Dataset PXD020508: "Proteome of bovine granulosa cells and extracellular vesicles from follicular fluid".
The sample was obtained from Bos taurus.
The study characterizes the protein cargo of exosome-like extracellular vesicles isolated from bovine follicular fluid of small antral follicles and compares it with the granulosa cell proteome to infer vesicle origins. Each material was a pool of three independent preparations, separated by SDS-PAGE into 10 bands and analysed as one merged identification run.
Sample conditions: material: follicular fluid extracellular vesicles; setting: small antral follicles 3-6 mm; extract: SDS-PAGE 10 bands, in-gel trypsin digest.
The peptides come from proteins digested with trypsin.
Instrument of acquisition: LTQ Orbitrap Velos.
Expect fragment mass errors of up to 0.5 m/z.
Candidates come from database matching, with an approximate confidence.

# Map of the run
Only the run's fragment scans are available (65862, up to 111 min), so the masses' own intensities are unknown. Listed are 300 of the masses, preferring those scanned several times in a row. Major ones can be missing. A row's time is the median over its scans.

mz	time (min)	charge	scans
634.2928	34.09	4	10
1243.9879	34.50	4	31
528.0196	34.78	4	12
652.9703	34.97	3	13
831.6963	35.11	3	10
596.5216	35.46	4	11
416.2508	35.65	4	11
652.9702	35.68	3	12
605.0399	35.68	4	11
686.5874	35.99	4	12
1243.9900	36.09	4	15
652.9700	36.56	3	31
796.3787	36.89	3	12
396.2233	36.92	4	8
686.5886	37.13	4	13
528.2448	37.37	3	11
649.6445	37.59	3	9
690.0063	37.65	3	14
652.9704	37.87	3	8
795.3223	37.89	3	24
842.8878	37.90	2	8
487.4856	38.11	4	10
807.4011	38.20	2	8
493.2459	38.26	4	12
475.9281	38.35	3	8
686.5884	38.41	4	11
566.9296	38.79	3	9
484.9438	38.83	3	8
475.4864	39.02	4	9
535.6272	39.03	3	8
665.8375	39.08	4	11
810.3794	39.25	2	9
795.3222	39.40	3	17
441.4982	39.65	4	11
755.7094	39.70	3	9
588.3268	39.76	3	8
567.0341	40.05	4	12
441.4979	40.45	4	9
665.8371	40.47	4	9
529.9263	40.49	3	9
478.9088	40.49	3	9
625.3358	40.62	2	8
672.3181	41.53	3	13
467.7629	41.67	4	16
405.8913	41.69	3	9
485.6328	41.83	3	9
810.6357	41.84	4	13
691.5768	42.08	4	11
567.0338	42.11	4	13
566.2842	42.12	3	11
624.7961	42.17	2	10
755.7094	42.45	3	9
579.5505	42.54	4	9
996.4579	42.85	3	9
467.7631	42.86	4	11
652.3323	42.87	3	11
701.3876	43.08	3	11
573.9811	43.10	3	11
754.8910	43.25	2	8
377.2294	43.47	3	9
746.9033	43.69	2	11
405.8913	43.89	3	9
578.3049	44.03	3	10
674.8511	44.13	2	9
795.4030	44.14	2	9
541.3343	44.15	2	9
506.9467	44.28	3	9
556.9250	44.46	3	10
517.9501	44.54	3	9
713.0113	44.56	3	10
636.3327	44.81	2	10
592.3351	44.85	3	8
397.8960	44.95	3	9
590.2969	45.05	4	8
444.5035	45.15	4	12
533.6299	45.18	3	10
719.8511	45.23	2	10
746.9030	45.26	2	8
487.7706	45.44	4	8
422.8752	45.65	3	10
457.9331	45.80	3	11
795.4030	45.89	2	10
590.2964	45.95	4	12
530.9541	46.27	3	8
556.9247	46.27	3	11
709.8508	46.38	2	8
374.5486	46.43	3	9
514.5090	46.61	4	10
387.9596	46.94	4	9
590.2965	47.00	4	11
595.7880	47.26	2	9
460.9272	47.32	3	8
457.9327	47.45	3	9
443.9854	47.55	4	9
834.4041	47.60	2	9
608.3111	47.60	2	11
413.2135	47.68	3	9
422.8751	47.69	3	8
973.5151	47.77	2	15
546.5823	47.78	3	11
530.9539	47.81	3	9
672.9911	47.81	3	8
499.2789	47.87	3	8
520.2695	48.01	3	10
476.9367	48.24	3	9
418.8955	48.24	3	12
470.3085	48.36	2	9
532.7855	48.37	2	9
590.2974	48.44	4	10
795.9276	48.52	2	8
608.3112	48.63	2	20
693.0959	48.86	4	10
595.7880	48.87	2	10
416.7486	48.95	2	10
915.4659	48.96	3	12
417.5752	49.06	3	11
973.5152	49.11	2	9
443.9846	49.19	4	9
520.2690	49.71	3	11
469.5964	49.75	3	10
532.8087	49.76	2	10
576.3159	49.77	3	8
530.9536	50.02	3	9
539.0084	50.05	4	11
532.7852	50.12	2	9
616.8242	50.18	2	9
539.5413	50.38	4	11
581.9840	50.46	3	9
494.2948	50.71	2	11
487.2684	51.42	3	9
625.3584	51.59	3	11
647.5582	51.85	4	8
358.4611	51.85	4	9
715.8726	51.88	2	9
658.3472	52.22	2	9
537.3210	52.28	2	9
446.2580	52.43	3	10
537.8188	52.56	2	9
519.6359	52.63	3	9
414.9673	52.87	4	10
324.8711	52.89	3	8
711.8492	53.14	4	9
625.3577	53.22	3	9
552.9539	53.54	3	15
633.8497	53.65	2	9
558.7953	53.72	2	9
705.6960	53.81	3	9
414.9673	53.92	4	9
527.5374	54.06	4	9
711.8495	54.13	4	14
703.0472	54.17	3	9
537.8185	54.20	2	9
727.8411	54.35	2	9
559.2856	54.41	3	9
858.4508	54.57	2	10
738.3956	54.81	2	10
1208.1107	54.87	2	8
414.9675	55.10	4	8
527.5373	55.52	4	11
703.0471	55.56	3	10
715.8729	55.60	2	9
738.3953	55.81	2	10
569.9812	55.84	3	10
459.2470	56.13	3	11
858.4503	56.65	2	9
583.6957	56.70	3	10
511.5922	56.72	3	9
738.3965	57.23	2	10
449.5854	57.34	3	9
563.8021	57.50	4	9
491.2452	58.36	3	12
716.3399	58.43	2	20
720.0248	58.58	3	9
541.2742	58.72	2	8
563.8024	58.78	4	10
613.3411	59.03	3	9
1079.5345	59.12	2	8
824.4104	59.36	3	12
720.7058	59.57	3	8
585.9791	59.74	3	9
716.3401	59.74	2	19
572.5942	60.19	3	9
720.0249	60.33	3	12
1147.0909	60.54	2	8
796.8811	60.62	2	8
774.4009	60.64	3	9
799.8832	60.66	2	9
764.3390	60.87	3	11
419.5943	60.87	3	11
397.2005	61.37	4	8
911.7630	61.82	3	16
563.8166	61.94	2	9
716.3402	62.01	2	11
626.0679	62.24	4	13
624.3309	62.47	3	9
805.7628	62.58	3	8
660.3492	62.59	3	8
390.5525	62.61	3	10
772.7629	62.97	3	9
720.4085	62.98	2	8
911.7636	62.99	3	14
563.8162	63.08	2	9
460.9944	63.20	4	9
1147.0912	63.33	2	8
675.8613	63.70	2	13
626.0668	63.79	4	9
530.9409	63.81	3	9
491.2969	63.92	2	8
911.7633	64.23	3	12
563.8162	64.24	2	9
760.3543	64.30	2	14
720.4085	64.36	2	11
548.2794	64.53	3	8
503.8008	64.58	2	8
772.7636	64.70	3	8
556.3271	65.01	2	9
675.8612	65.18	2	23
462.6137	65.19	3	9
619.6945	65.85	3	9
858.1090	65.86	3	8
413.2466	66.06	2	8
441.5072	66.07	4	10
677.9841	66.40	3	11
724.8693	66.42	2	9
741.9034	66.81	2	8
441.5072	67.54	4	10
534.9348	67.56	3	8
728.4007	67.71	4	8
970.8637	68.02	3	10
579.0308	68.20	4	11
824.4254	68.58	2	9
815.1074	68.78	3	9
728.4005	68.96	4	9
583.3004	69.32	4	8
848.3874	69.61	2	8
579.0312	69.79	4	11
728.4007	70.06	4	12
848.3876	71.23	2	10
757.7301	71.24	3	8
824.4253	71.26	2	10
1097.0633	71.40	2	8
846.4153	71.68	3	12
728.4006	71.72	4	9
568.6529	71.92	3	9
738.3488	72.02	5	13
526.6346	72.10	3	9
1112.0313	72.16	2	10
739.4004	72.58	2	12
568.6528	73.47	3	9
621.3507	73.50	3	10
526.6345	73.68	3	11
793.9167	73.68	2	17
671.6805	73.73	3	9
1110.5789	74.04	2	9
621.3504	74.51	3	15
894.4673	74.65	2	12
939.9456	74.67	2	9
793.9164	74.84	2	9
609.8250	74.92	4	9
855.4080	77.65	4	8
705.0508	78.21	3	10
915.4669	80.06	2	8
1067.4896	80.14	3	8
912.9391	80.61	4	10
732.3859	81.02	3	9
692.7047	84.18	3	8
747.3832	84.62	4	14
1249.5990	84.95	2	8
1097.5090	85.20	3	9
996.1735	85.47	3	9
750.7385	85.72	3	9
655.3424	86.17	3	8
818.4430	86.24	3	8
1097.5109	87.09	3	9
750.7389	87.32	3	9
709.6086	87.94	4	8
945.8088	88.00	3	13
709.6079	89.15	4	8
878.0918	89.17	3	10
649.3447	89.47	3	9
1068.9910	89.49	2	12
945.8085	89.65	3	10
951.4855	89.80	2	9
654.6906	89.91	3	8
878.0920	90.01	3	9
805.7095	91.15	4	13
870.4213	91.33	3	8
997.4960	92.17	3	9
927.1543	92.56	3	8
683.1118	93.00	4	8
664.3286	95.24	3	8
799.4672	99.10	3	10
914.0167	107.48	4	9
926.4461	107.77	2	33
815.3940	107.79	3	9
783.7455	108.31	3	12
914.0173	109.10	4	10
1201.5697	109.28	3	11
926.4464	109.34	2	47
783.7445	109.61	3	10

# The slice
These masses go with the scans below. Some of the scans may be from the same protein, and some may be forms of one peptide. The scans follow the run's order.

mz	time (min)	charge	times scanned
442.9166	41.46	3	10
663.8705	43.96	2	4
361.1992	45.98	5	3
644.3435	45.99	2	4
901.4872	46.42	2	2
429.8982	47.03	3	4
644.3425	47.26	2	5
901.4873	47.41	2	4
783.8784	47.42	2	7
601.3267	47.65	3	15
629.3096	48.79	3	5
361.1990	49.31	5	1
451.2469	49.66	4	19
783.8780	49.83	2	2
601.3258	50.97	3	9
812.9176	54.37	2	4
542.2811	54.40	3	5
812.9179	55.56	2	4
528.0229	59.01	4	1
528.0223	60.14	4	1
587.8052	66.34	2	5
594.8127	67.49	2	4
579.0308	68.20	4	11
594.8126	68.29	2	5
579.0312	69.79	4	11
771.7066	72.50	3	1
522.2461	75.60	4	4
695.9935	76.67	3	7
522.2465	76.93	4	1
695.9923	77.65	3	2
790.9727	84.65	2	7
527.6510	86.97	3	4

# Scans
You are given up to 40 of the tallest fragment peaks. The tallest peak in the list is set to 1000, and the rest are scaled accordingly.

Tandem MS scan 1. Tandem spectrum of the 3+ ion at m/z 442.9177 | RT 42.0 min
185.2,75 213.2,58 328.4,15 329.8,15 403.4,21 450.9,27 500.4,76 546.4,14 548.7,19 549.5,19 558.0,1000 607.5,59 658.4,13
First choice: IVDVKNPEASVR [90%]
Peak assignments:
  185.2 a2+
  213.2 b2+
  450.9 y8++
  500.4 y9++
  558.0 y10++
  607.5 y11++
  658.4 y6+

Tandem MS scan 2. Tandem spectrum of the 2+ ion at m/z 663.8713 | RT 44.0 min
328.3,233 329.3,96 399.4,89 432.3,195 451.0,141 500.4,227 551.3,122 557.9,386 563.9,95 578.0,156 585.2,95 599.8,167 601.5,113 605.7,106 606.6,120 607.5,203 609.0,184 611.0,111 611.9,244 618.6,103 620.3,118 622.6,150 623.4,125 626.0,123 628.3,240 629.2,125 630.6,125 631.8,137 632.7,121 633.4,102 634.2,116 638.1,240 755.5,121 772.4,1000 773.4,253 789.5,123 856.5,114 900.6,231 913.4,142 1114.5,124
Same neutral mass as scan 1, at another charge, but 2 min later. Recurring here: scan 1's y8++, y9++, y10++ and y11++.
First choice: IVDVKNPEASVR [98%]
Peak assignments:
  328.3 b3+
  432.3 y4+
  451.0 y8++
  500.4 y9++
  557.9 y10++
  607.5 y11++
  772.4 y7+
  773.4 y7+ 13C
  900.6 y8+
  1114.5 y10+

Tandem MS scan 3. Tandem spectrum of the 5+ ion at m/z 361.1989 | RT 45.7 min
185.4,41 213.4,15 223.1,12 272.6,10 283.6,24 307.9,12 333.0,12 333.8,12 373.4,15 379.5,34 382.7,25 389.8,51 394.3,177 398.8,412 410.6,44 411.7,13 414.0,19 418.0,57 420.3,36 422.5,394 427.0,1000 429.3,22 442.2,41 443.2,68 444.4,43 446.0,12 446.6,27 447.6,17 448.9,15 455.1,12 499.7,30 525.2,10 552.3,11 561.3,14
First choice: VLARLDHDSLVHSSPR [90%]
Peak assignments:
  394.3 b7-H2O++
  429.3 y4-NH3+

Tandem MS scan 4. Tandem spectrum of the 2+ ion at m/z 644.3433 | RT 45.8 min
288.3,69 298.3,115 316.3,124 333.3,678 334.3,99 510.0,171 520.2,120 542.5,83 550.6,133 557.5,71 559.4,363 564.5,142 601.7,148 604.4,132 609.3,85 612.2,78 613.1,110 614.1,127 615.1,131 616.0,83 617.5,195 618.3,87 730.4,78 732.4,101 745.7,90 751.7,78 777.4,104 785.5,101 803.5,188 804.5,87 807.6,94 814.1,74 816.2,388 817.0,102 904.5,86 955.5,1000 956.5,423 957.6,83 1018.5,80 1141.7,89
First choice: GIVNTAQRDWK [99%]
Peak assignments:
  316.3 y2-NH3+
  333.3 y2+
  510.0 y8++
  559.4 y9++
  604.4 y4+
  732.4 y5+
  785.5 y6-H2O+
  803.5 y6+
  804.5 y6+ 13C
  904.5 y7+
  955.5 b9+
  956.5 b9+ 13C
  1018.5 y8+
  1141.7 b10+

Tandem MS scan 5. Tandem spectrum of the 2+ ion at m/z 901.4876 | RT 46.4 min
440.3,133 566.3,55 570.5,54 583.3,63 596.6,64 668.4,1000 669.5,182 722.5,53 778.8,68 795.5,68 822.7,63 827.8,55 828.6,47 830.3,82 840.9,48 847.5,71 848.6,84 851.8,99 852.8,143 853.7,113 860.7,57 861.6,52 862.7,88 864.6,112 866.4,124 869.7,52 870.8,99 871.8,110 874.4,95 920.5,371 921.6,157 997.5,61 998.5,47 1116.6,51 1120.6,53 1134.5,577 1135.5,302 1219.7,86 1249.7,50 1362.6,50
First choice: VLARLDHDSLVHSSPR [99%]
Peak assignments:
  440.3 b4+
  566.3 y5-NH3+
  583.3 y5+
  668.4 b6+
  669.5 b6+ 13C
  722.5 b13++
  851.8 y15++
  920.5 b8+
  921.6 b8+ 13C
  997.5 y9+
  998.5 y9+ 13C
  1116.6 y10-H2O+
  1120.6 b10+
  1134.5 y10+
  1135.5 y10+ 13C
  1219.7 b11+
  1249.7 y11+
  1362.6 y12+

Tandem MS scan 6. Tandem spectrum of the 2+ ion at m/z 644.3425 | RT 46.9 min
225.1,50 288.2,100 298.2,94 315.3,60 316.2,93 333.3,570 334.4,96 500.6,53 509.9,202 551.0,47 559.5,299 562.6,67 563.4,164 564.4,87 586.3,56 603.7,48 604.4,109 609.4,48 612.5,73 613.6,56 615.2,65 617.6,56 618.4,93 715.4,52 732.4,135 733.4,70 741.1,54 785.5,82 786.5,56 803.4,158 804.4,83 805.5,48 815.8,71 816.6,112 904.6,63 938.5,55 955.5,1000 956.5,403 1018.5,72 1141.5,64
Same precursor as scan 4. Shared peaks include that scan's y2+, y4+, y5+, y6+, y7+, y8+, y8++ and y9++.
First choice: GIVNTAQRDWK [99%]
Peak assignments:
  315.3 y2-H2O+
  316.2 y2-NH3+
  333.3 y2+
  509.9 y8++
  559.5 y9++
  586.3 y4-H2O+
  604.4 y4+
  715.4 y5-NH3+
  732.4 y5+
  733.4 y5+ 13C
  785.5 y6-H2O+
  803.4 y6+
  804.4 y6+ 13C
  904.6 y7+
  938.5 b9-NH3+
  955.5 b9+
  956.5 b9+ 13C
  1018.5 y8+
  1141.5 b10+

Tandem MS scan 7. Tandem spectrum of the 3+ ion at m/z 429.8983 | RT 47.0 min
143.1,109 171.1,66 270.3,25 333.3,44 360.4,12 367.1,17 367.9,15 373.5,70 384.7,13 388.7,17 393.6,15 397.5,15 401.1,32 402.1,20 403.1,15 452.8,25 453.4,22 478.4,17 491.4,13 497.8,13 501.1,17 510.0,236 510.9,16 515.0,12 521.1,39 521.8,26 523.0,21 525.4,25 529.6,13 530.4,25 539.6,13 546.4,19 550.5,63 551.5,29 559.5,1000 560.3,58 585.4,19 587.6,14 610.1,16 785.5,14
The same neutral mass as scan 4, at another charge. Shared peaks include that scan's y2+, y8++ and y9++.
First choice: GIVNTAQRDWK [99%]
Peak assignments:
  143.1 a2+
  171.1 b2+
  270.3 b3+
  333.3 y2+
  373.5 y9+++
  452.8 y7++
  510.0 y8++
  550.5 y9-H2O++
  559.5 y9++

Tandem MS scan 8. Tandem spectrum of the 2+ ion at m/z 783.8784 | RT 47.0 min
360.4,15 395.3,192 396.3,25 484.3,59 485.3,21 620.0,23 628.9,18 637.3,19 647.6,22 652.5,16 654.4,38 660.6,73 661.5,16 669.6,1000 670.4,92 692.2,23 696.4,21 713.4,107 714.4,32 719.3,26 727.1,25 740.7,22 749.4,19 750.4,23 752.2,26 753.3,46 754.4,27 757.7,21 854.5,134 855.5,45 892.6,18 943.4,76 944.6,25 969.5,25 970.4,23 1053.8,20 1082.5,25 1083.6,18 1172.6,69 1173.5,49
First choice: GGDVRLDTVGSDGYR [99%]
Peak assignments:
  395.3 y3+
  396.3 y3+ 13C
  620.0 y11++
  637.3 y6-NH3+
  654.4 y6+
  669.6 y12++
  696.4 b7-NH3+
  713.4 b7+
  714.4 b7+ 13C
  727.1 y13++
  854.5 y8+
  855.5 y8+ 13C
  969.5 y9+
  1082.5 y10+
  1083.6 y10+ 13C
  1172.6 b12+
  1173.5 b12+ 13C

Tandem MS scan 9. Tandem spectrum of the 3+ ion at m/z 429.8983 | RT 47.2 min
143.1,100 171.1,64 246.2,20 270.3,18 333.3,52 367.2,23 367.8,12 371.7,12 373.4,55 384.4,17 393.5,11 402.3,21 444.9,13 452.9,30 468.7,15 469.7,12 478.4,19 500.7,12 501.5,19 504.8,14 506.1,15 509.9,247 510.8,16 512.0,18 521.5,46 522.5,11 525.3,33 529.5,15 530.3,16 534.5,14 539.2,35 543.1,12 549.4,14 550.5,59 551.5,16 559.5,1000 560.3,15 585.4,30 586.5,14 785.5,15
Same precursor as scan 7 and at about the same time. Recurring here: that scan's b2+, y2+, y7++, y8++, y9++ and y9+++.
First choice: GIVNTAQRDWK [99%]
Peak assignments:
  143.1 a2+
  171.1 b2+
  333.3 y2+
  373.4 y9+++
  402.3 y6++
  452.9 y7++
  509.9 y8++
  550.5 y9-H2O++
  559.5 y9++

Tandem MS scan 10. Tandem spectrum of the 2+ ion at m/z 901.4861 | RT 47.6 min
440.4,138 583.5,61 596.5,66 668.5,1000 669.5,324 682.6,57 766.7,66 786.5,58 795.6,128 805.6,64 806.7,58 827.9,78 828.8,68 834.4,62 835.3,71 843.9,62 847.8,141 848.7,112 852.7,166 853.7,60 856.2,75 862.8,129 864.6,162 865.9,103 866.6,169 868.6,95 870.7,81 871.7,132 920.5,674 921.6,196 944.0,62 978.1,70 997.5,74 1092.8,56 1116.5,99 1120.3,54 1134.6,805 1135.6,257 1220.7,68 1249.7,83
The same precursor as scan 5. Recurring here: that scan's b4+, b6+, b8+, y5+, y9+, y10+ and y11+.
First choice: VLARLDHDSLVHSSPR [99%]
Peak assignments:
  440.4 b4+
  583.5 y5+
  668.5 b6+
  669.5 b6+ 13C
  682.6 y6+
  795.6 y7+
  805.6 b7+
  864.6 y8-H2O+
  920.5 b8+
  921.6 b8+ 13C
  997.5 y9+
  1092.8 a10+
  1116.5 y10-H2O+
  1134.6 y10+
  1135.6 y10+ 13C
  1249.7 y11+

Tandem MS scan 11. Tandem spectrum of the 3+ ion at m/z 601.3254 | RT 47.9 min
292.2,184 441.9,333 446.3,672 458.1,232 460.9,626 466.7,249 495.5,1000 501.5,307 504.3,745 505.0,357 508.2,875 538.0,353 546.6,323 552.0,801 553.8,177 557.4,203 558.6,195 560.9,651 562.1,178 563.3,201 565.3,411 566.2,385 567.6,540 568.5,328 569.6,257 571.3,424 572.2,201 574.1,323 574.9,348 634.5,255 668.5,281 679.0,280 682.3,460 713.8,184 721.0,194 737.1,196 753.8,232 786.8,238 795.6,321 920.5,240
First choice: VLARLDHDSLVHSSPR [90%]
Peak assignments:
  292.2 y5++
  441.9 y8++
  446.3 y4+
  460.9 b8++
  504.3 b9++
  560.9 b10++
  668.5 b6+
  679.0 b12++
  682.3 y6+ or y12++
  795.6 y7+ or y14++
  920.5 b8+

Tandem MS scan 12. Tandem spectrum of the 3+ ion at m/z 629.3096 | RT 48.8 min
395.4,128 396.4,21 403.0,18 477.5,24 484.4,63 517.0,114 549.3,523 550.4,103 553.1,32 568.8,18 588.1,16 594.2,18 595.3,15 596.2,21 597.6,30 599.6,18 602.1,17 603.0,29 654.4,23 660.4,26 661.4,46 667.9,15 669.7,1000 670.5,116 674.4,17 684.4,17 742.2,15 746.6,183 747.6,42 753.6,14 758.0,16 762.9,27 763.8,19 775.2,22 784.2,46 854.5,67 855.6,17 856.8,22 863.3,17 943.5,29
Against scan 8, the neutral mass is about 319.16 Da heavier. The peaks in common include scan 8's y3+, y6+, y8+ and y12++.
First choice: YRGGDVRLDTVGSDGYR [99%]
Peak assignments:
  395.4 y3+
  396.4 y3+ 13C
  517.0 b9++
  549.3 b5+
  550.4 b5+ 13C
  597.6 y5+
  654.4 y6+
  669.7 y12++
  746.6 b14++ or y14-H2O++
  784.2 y15++
  854.5 y8+
  855.6 y8+ 13C
  856.8 b16++

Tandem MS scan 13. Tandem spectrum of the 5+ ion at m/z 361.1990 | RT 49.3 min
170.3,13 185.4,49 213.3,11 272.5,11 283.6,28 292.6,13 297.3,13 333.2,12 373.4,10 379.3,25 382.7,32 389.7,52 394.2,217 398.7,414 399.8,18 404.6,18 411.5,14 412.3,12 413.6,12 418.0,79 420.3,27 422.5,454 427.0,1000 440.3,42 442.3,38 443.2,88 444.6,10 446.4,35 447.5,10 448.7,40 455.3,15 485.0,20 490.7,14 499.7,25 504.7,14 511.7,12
First choice: VLARLDHDSLVHSSPR [98%]
Peak assignments:
  394.2 b7-H2O++
  398.7 y7++
  440.3 b4+
  446.4 y4+
  447.5 y4+ 13C

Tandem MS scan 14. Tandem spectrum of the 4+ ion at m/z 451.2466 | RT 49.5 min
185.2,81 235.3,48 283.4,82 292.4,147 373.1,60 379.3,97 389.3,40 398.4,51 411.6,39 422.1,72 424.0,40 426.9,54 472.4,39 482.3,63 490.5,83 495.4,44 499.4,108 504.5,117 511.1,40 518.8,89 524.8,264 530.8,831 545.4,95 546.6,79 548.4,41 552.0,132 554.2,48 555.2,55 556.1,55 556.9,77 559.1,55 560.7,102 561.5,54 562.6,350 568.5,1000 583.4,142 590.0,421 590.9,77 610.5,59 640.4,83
Same neutral mass as scan 11, at another charge, but 2 min later. The peaks in common include that scan's b9++, b10++ and y5++.
First choice: VLARLDHDSLVHSSPR [99%]
Peak assignments:
  185.2 a2+
  292.4 y5++
  490.5 y9-H2O++
  499.4 y9++
  504.5 b9++
  530.8 y14+++
  552.0 b10-H2O++
  560.7 b10++
  583.4 y5+
  610.5 b11++
  640.4 a6+

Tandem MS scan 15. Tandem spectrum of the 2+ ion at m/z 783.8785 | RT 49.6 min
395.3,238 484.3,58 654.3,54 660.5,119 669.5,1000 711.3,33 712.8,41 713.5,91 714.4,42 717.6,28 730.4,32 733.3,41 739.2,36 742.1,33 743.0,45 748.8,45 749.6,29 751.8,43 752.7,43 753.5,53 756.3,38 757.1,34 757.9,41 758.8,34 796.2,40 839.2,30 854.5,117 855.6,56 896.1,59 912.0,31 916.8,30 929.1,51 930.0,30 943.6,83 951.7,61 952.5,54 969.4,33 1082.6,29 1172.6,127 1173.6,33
Same precursor as scan 8, but 3 min later. Recurring here: that scan's b7+, b12+, y3+, y6+, y8+, y9+, y10+ and y12++.
First choice: GGDVRLDTVGSDGYR [99%]
Peak assignments:
  395.3 y3+
  654.3 y6+
  660.5 y12-H2O++
  669.5 y12++
  713.5 b7+
  714.4 b7+ 13C
  753.5 y7+
  854.5 y8+
  855.6 y8+ 13C
  969.4 y9+
  1082.6 y10+
  1172.6 b12+
  1173.6 b12+ 13C

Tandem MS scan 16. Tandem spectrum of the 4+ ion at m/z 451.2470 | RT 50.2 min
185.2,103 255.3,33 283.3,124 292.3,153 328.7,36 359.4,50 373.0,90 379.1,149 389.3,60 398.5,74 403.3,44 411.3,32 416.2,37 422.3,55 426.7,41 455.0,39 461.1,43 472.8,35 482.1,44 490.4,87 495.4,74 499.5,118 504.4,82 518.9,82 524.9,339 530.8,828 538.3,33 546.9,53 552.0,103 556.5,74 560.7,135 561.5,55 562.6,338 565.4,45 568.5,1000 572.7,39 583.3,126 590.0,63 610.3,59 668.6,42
The same precursor as scan 14. The peaks in common include scan 14's b9++, b10++, b11++, y5+, y5++, y9++ and y14+++.
First choice: VLARLDHDSLVHSSPR [99%]
Peak assignments:
  185.2 a2+
  292.3 y5++
  359.4 y3+
  379.1 y10+++
  422.3 b4-H2O+
  490.4 y9-H2O++
  499.5 y9++
  504.4 b9++
  530.8 y14+++
  552.0 b10-H2O++
  560.7 b10++
  565.4 y5-H2O+
  583.3 y5+
  610.3 b11++
  668.6 b6+

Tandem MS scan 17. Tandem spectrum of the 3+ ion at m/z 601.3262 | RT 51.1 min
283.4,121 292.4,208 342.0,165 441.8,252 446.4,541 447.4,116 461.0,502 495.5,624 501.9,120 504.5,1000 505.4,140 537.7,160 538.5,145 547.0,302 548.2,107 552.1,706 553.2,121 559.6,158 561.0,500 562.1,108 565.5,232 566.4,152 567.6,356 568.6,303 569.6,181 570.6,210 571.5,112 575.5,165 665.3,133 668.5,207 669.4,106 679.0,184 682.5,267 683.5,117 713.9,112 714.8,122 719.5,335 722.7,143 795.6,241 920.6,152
Same neutral mass as scan 14, at another charge, but 2 min later. Recurring here: that scan's b9++, b10++ and y5++.
First choice: VLARLDHDSLVHSSPR [99%]
Peak assignments:
  292.4 y5++
  342.0 y6++
  441.8 y8++
  446.4 y4+
  447.4 y4+ 13C
  461.0 b8++
  495.5 b9-H2O++
  504.5 b9++
  552.1 b10-H2O++
  561.0 b10++
  567.6 y10++
  668.5 b6+
  669.4 b6+ 13C
  679.0 b12++
  682.5 y6+
  683.5 y6+ 13C
  722.7 b13++
  795.6 y7+
  920.6 b8+

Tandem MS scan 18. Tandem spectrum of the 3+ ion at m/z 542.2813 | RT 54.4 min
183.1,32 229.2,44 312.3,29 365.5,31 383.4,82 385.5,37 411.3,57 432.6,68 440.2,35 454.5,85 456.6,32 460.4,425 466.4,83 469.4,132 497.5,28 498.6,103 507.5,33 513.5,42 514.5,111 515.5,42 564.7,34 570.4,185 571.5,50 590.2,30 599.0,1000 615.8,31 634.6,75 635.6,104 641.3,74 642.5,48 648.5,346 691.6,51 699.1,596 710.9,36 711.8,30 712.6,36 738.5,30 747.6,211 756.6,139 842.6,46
First choice: LDTVGSDGYRLSVSR [90%]
Peak assignments:
  229.2 b2+
  411.3 b4-H2O+
  454.5 b9++
  460.4 y8-H2O++ or y13-H2O+++
  466.4 y13+++
  469.4 y8++
  570.4 y10++
  599.0 y11++
  648.5 y12++
  699.1 y13++
  747.6 y14-H2O++
  756.6 y14++

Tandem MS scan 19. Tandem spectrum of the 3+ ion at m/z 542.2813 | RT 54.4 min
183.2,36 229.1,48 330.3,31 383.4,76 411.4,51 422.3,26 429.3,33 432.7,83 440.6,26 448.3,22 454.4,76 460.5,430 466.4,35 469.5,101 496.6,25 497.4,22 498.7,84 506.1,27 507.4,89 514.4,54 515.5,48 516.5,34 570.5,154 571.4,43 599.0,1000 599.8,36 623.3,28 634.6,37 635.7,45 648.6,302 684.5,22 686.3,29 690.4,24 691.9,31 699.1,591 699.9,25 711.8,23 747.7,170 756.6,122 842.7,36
The same precursor as scan 18 and at about the same time. Recurring here: scan 18's b2+, y8++, y10++, y11++, y12++, y13++ and y14++.
First choice: LDTVGSDGYRLSVSR [99%]
Peak assignments:
  229.1 b2+
  330.3 b3+
  429.3 b4+
  432.7 y12+++
  448.3 y4+
  460.5 y8-H2O++ or y13-H2O+++
  469.5 y8++
  498.7 y14-H2O+++
  570.5 y10++
  599.0 y11++
  648.6 y12++
  699.1 y13++
  747.7 y14-H2O++ or y14-NH3++
  756.6 y14++

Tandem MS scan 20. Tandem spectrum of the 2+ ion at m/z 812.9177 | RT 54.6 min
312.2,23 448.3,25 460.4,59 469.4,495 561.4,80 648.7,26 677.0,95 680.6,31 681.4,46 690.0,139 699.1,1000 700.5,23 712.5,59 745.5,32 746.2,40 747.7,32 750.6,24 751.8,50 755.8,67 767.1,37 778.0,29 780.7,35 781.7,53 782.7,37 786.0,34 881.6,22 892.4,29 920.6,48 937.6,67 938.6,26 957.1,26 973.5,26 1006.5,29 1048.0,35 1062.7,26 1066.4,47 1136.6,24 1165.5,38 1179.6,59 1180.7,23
Same neutral mass as scan 19, at another charge and at about the same time. The peaks in common include that scan's y4+, y8++ and y13++.
First choice: LDTVGSDGYRLSVSR [90%]
Peak assignments:
  312.2 b3-H2O+
  448.3 y4+
  469.4 y8++
  561.4 y5+
  690.0 y13-H2O++
  699.1 y13++
  700.5 y6-NH3+
  745.5 b8+
  920.6 y8-NH3+
  937.6 y8+
  938.6 y8+ 13C
  1179.6 y11-NH3+
  1180.7 y11-NH3+ 13C

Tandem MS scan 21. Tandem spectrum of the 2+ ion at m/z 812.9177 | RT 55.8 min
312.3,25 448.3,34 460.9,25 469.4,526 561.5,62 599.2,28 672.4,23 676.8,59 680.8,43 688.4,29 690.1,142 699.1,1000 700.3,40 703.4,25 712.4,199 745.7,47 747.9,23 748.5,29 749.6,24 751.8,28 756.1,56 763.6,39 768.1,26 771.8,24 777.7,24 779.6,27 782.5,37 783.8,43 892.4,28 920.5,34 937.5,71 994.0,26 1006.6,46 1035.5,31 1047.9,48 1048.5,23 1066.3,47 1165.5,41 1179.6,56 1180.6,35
Same precursor as scan 20. Shared peaks include scan 20's y4+, y5+, y8+, y8++ and y13++.
First choice: LDTVGSDGYRLSVSR [99%]
Peak assignments:
  312.3 b3-H2O+
  448.3 y4+
  469.4 y8++
  561.5 y5+
  688.4 b7+
  690.1 y13-H2O++
  699.1 y13++
  920.5 y8-NH3+
  937.5 y8+
  1179.6 y11-NH3+
  1180.6 y11-NH3+ 13C

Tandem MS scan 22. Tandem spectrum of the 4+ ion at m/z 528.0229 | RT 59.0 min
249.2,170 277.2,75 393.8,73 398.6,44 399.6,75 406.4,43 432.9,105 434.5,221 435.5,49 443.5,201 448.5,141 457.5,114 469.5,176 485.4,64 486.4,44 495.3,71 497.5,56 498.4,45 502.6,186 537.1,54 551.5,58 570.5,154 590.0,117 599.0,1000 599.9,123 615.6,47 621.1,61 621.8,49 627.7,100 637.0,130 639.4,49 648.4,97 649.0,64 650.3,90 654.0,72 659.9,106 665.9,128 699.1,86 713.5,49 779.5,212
Relative to scan 18, this peptide measures about 484.24 Da heavier. Recurring here: scan 18's y8++, y10++, y11++, y12++ and y13++. Shifted by that mass, divided by the ion's charge: scan 18's b2+ to 713.5 (b7+ here), y13+++ to 627.7 (y17+++ here).
First choice: GGDVRLDTVGSDGYRLSVSR [99%]
Peak assignments:
  432.9 y12+++
  448.5 y4+ or b9-H2O++
  457.5 b9++
  469.5 y8++
  485.4 b5+
  570.5 y10++
  590.0 y11-H2O++
  599.0 y11++
  615.6 b13++
  627.7 y17+++
  648.4 y12++
  665.9 y18+++
  699.1 y13++
  713.5 b7+

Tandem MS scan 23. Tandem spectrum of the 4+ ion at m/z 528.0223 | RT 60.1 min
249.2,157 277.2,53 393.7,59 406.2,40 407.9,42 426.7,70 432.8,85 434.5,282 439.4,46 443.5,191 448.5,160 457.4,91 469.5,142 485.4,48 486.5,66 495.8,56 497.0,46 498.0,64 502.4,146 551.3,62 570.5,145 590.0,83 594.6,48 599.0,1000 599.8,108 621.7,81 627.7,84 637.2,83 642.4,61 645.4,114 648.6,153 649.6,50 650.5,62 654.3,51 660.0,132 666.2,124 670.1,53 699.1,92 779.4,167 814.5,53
Same precursor as scan 22. The peaks in common include that scan's b9++, y8++, y10++, y11++, y12++, y12+++, y13++ and y17+++.
First choice: GGDVRLDTVGSDGYRLSVSR [99%]
Peak assignments:
  407.9 b8++
  432.8 y12+++
  448.5 y4+ or b9-H2O++
  457.4 b9++
  469.5 y8++
  485.4 b5+
  570.5 y10++
  590.0 y11-H2O++
  599.0 y11++
  627.7 y17+++
  648.6 y12++
  699.1 y13++
  814.5 b8+

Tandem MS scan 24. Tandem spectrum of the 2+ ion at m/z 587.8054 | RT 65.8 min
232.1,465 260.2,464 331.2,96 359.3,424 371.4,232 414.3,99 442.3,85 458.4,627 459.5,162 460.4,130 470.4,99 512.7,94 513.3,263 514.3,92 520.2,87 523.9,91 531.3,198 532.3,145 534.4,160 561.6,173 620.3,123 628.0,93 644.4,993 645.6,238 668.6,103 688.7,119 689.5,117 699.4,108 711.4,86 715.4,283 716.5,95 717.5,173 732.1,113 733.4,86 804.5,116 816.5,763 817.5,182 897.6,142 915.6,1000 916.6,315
First choice: C(+57.02)VVTAWSPVR [99%]
Peak assignments:
  232.1 a2+
  260.2 b2+
  331.2 a3+
  359.3 b3+
  371.4 y3+
  442.3 b4-H2O+
  458.4 y4+
  459.5 y4+ 13C
  513.3 b5-H2O+
  514.3 b5-H2O+ 13C
  531.3 b5+
  644.4 y5+
  645.6 y5+ 13C
  699.4 b6-H2O+
  715.4 y6+
  716.5 y6+ 13C
  717.5 b6+
  804.5 b7+
  816.5 y7+
  817.5 y7+ 13C
  897.6 y8-H2O+
  915.6 y8+
  916.6 y8+ 13C

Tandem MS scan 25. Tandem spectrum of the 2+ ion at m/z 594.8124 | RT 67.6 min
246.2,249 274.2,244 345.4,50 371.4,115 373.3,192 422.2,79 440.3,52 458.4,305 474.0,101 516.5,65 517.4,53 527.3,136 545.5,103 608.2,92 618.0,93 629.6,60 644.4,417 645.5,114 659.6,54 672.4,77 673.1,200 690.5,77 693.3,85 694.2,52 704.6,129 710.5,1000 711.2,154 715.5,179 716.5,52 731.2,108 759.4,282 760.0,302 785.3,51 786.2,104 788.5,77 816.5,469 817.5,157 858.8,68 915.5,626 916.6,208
Against scan 24, this peptide measures about 14.01 Da heavier. Recurring here: that scan's y3+, y4+, y5+, y6+, y7+ and y8+. Moved by the same mass: that scan's b3+ to 373.3, b5+ to 545.5.
First choice: C(+71.04)VVTAWSPVR [75%]; else anything else [25%]
Peak assignments:
  246.2 a2+
  274.2 b2+ or y2+
  345.4 a3+
  371.4 y3+
  373.3 b3+
  440.3 y4-H2O+
  458.4 y4+
  527.3 b5-H2O+
  545.5 b5+
  644.4 y5+
  645.5 y5+ 13C
  715.5 y6+
  716.5 y6+ 13C
  816.5 y7+
  817.5 y7+ 13C
  915.5 y8+
  916.6 y8+ 13C

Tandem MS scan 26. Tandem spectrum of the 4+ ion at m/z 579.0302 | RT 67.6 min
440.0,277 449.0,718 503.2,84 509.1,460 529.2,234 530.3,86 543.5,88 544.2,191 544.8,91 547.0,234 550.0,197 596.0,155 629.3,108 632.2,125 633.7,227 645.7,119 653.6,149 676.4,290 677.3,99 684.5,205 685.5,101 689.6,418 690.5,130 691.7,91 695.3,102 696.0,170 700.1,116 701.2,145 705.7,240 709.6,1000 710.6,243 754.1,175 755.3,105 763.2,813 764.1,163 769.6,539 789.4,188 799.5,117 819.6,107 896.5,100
First choice: AREGDFIFSKEHPDTFNFR [99%]
Peak assignments:
  449.0 y7++
  509.1 y12+++
  529.2 b5+
  530.3 b5+ 13C
  676.4 b6+
  677.3 b6+ 13C
  684.5 y5+
  685.5 y5+ 13C
  689.6 y11++
  709.6 b12++
  763.2 y12++
  789.4 b7+
  799.5 y6+
  819.6 y13++
  896.5 y7+

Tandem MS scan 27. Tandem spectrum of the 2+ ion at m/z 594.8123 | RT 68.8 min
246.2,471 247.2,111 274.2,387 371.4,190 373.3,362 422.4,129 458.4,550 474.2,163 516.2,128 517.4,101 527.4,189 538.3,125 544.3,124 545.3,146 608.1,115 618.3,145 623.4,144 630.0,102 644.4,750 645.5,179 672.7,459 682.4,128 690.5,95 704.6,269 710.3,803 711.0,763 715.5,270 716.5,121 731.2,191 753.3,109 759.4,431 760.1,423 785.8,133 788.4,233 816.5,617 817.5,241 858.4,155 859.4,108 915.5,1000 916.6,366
Relative to scan 24, the neutral mass is about 14.01 Da heavier. Recurring here: scan 24's y3+, y4+, y5+, y6+, y7+ and y8+. Shifted by that mass: that scan's b3+ to 373.3, b5+ to 545.3.
First choice: C(+71.04)VVTAWSPVR [75%]; else anything else [25%]
Peak assignments:
  246.2 a2+
  274.2 y2+ or b2+
  371.4 y3+
  373.3 b3+
  458.4 y4+
  474.2 b4+
  527.4 b5-H2O+
  545.3 b5+
  644.4 y5+
  645.5 y5+ 13C
  715.5 y6+
  716.5 y6+ 13C
  816.5 y7+
  817.5 y7+ 13C
  915.5 y8+
  916.6 y8+ 13C

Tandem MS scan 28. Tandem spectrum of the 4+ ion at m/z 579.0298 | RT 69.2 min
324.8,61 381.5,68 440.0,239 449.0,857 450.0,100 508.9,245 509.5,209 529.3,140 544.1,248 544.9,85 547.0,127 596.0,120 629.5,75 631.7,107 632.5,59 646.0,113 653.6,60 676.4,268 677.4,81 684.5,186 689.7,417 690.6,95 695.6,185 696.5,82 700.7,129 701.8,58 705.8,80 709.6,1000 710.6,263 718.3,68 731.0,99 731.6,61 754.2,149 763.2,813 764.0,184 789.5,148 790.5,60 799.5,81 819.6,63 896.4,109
Same precursor as scan 26, but 2 min later. The peaks in common include scan 26's b12++, y5+, y6+, y7+, y7++, y11++, y12++ and y13++.
First choice: AREGDFIFSKEHPDTFNFR [99%]
Peak assignments:
  449.0 y7++
  529.3 b5+
  596.0 y14+++
  646.0 y10++
  676.4 b6+
  677.4 b6+ 13C
  684.5 y5+
  689.7 y11++
  709.6 b12++
  763.2 y12++
  789.5 b7+
  790.5 b7+ 13C
  799.5 y6+
  819.6 y13++
  896.4 y7+

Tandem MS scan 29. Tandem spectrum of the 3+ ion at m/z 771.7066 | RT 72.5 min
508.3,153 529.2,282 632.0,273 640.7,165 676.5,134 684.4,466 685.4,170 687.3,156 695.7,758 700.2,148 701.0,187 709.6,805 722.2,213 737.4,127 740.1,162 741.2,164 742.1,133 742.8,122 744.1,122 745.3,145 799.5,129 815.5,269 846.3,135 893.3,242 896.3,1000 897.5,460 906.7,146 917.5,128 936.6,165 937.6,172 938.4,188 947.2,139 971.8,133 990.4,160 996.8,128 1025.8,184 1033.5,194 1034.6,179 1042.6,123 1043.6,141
Same neutral mass as scan 26, at another charge, but 5 min later. The peaks in common include scan 26's b5+, b12++, y5+, y6+ and y7+.
First choice: AREGDFIFSKEHPDTFNFR [99%]
Peak assignments:
  529.2 b5+
  640.7 b11++
  684.4 y5+
  685.4 y5+ 13C
  709.6 b12++
  799.5 y6+
  815.5 b14++
  893.3 y14++
  896.3 y7+
  897.5 y7+ 13C
  996.8 b17++
  1033.5 y8+
  1043.6 y17++

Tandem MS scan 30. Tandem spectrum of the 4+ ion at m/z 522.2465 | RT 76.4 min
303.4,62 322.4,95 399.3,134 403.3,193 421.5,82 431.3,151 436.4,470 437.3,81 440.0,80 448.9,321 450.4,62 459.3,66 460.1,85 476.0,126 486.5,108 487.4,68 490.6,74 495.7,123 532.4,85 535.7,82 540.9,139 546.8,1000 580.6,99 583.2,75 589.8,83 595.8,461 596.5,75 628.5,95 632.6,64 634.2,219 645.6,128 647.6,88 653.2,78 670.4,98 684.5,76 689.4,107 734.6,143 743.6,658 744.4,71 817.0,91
Against scan 28, this peptide measures about 227.13 Da lighter. Recurring here: scan 28's y5+, y7++ and y11++.
First choice: EGDFIFSKEHPDTFNFR [99%]
Peak assignments:
  322.4 y2+
  431.3 b4-H2O+ or y10+++
  436.4 y3+
  437.3 y3+ 13C
  448.9 y7++
  546.8 y13+++
  595.8 b10++ or y14+++
  634.2 y15+++
  653.2 y16+++
  684.5 y5+
  689.4 y11++
  743.6 b13-H2O++
  817.0 b14-H2O++

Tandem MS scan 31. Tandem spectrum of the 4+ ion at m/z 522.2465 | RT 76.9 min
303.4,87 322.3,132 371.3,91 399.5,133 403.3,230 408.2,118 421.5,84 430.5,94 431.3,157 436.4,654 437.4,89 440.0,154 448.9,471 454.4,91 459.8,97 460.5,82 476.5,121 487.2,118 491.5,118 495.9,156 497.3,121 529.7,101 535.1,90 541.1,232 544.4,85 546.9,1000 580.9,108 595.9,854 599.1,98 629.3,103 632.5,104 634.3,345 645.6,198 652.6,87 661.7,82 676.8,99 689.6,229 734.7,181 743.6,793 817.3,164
The same precursor as scan 30. The peaks in common include that scan's y2+, y3+, y7++, y11++, y13+++ and y15+++.
First choice: EGDFIFSKEHPDTFNFR [99%]
Peak assignments:
  322.3 y2+
  431.3 b4-H2O+ or y10+++
  436.4 y3+
  437.4 y3+ 13C
  448.9 y7++
  544.4 b5-H2O+
  546.9 y13+++
  595.9 b10++ or y14+++
  634.3 y15+++
  689.6 y11++
  743.6 b13-H2O++

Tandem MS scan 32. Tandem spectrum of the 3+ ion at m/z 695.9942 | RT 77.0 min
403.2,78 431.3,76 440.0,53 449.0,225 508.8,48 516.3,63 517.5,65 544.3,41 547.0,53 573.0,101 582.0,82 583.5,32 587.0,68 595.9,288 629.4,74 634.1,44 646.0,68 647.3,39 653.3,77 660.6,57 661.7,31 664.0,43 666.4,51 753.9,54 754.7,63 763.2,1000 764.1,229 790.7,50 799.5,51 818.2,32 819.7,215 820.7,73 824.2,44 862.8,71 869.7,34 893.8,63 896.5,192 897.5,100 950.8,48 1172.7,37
Against scan 28, the neutral mass is about 227.13 Da lighter. Shared peaks include that scan's y6+, y7+, y10++, y12++ and y13++.
First choice: EGDFIFSKEHPDTFNFR [99%]
Peak assignments:
  449.0 b4+ or y7++
  517.5 y8++
  573.0 y9-H2O++
  582.0 y9++
  595.9 b10++ or y14+++
  646.0 y10++
  763.2 y12++
  799.5 y6+
  819.7 y13++
  896.5 y7+
  897.5 y7+ 13C

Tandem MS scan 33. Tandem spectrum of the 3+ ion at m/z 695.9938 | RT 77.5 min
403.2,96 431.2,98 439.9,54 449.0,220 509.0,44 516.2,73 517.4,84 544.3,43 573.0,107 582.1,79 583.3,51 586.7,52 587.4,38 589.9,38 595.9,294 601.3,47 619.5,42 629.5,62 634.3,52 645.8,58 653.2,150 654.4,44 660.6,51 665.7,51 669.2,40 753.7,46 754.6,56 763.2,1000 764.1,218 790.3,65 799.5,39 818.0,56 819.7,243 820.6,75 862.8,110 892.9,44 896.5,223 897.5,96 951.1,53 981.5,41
Same precursor as scan 32. The peaks in common include that scan's y6+, y7+, y8++, y9++, y10++, y12++ and y13++.
First choice: EGDFIFSKEHPDTFNFR [99%]
Peak assignments:
  431.2 b4-H2O+ or y10+++
  449.0 b4+ or y7++
  517.4 y8++
  544.3 b5-H2O+
  573.0 y9-H2O++
  582.1 y9++
  595.9 b10++ or y14+++
  645.8 y10++
  653.2 y16+++
  763.2 y12++
  799.5 y6+
  819.7 y13++
  892.9 y14++
  896.5 y7+
  897.5 y7+ 13C

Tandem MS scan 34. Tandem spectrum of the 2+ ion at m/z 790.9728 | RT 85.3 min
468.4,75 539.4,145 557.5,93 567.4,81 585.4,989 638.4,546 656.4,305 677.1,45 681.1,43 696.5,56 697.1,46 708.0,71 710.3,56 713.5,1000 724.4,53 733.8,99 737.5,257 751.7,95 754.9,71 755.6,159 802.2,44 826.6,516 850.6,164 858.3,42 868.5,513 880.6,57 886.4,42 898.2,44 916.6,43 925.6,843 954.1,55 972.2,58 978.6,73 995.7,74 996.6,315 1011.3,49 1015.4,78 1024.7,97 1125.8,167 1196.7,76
First choice: AVDVATVVIQPTVLR [99%]
Peak assignments:
  539.4 b6-H2O+
  557.5 b6+
  567.4 y5-H2O+
  585.4 y5+
  638.4 b7-H2O+
  656.4 b7+
  696.5 y6-NH3+
  713.5 y6+
  737.5 b8-H2O+
  755.6 b8+ or y14++
  826.6 y7+
  850.6 b9-H2O+
  868.5 b9+
  925.6 y8+
  978.6 b10-H2O+
  996.6 b10+
  1024.7 y9+
  1125.8 y10+
  1196.7 y11+

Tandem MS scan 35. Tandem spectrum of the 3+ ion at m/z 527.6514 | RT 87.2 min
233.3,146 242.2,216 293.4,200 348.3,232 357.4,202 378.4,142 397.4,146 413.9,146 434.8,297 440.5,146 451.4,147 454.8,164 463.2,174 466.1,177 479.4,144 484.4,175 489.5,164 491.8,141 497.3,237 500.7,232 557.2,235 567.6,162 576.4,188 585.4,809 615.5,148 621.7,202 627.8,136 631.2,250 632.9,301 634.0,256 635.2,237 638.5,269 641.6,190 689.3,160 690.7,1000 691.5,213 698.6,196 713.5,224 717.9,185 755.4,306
The same neutral mass as scan 34, in a different charge state, but 2 min later. Recurring here: scan 34's b6+, y5+ and y6+.
First choice: AVDVATVVIQPTVLR [90%]
Peak assignments:
  293.4 y5++
  378.4 b8++
  413.9 y7++
  434.8 b9++
  463.2 y8++
  557.2 b6+
  585.4 y5+
  713.5 y6+
  755.4 b8+ or y14++

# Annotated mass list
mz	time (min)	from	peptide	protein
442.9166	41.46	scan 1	IVDVKNPEASVR	PTGFRN
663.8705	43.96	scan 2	IVDVKNPEASVR	PTGFRN
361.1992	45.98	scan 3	VLARLDHDSLVHSSPR	PTGFRN
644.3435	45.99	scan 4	GIVNTAQRDWK	PTGFRN
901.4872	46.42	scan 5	VLARLDHDSLVHSSPR	PTGFRN
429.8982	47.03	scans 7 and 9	GIVNTAQRDWK	PTGFRN
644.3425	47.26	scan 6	GIVNTAQRDWK	PTGFRN
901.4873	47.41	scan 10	VLARLDHDSLVHSSPR	PTGFRN
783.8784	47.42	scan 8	GGDVRLDTVGSDGYR	PTGFRN
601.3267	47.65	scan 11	VLARLDHDSLVHSSPR	PTGFRN
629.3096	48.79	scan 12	YRGGDVRLDTVGSDGYR	PTGFRN
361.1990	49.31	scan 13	VLARLDHDSLVHSSPR	PTGFRN
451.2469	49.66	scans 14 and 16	VLARLDHDSLVHSSPR	PTGFRN
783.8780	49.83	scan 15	GGDVRLDTVGSDGYR	PTGFRN
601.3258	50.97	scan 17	VLARLDHDSLVHSSPR	PTGFRN
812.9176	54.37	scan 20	LDTVGSDGYRLSVSR	PTGFRN
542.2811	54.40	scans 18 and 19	LDTVGSDGYRLSVSR	PTGFRN
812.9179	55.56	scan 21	LDTVGSDGYRLSVSR	PTGFRN
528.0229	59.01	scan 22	GGDVRLDTVGSDGYRLSVSR	PTGFRN
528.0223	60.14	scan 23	GGDVRLDTVGSDGYRLSVSR	PTGFRN
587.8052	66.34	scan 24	C(+57.02)VVTAWSPVR	PTGFRN
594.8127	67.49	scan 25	C(+71.04)VVTAWSPVR (uncertain)	PTGFRN, if the peptide is right
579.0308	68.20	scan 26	AREGDFIFSKEHPDTFNFR	PTGFRN
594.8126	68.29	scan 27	C(+71.04)VVTAWSPVR (uncertain)	PTGFRN, if the peptide is right
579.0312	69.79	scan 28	AREGDFIFSKEHPDTFNFR	PTGFRN
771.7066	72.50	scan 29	AREGDFIFSKEHPDTFNFR	PTGFRN
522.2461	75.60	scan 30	EGDFIFSKEHPDTFNFR	PTGFRN
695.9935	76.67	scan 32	EGDFIFSKEHPDTFNFR	PTGFRN
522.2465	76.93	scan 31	EGDFIFSKEHPDTFNFR	PTGFRN
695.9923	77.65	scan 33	EGDFIFSKEHPDTFNFR	PTGFRN
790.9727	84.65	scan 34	AVDVATVVIQPTVLR	PTGFRN
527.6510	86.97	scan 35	AVDVATVVIQPTVLR	PTGFRN

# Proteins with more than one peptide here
- Scans 1, 2, 3, 4, 5, 6, 7, 8, 9, 10, 11, 12, 13, 14, 15, 16, 17, 18, 19, 20, 21, 22, 23, 24, 26, 28, 29, 30, 31, 32, 33, 34 and 35: 11 peptides of Prostaglandin F2 receptor negative regulator (PTGFRN, F1MT41). These scans cover residues 215-236, 266-280, 330-345, 431-442, 483-501, 655-664 and 753-763 of its 879 residues. Scans 25 and 27 may belong here too.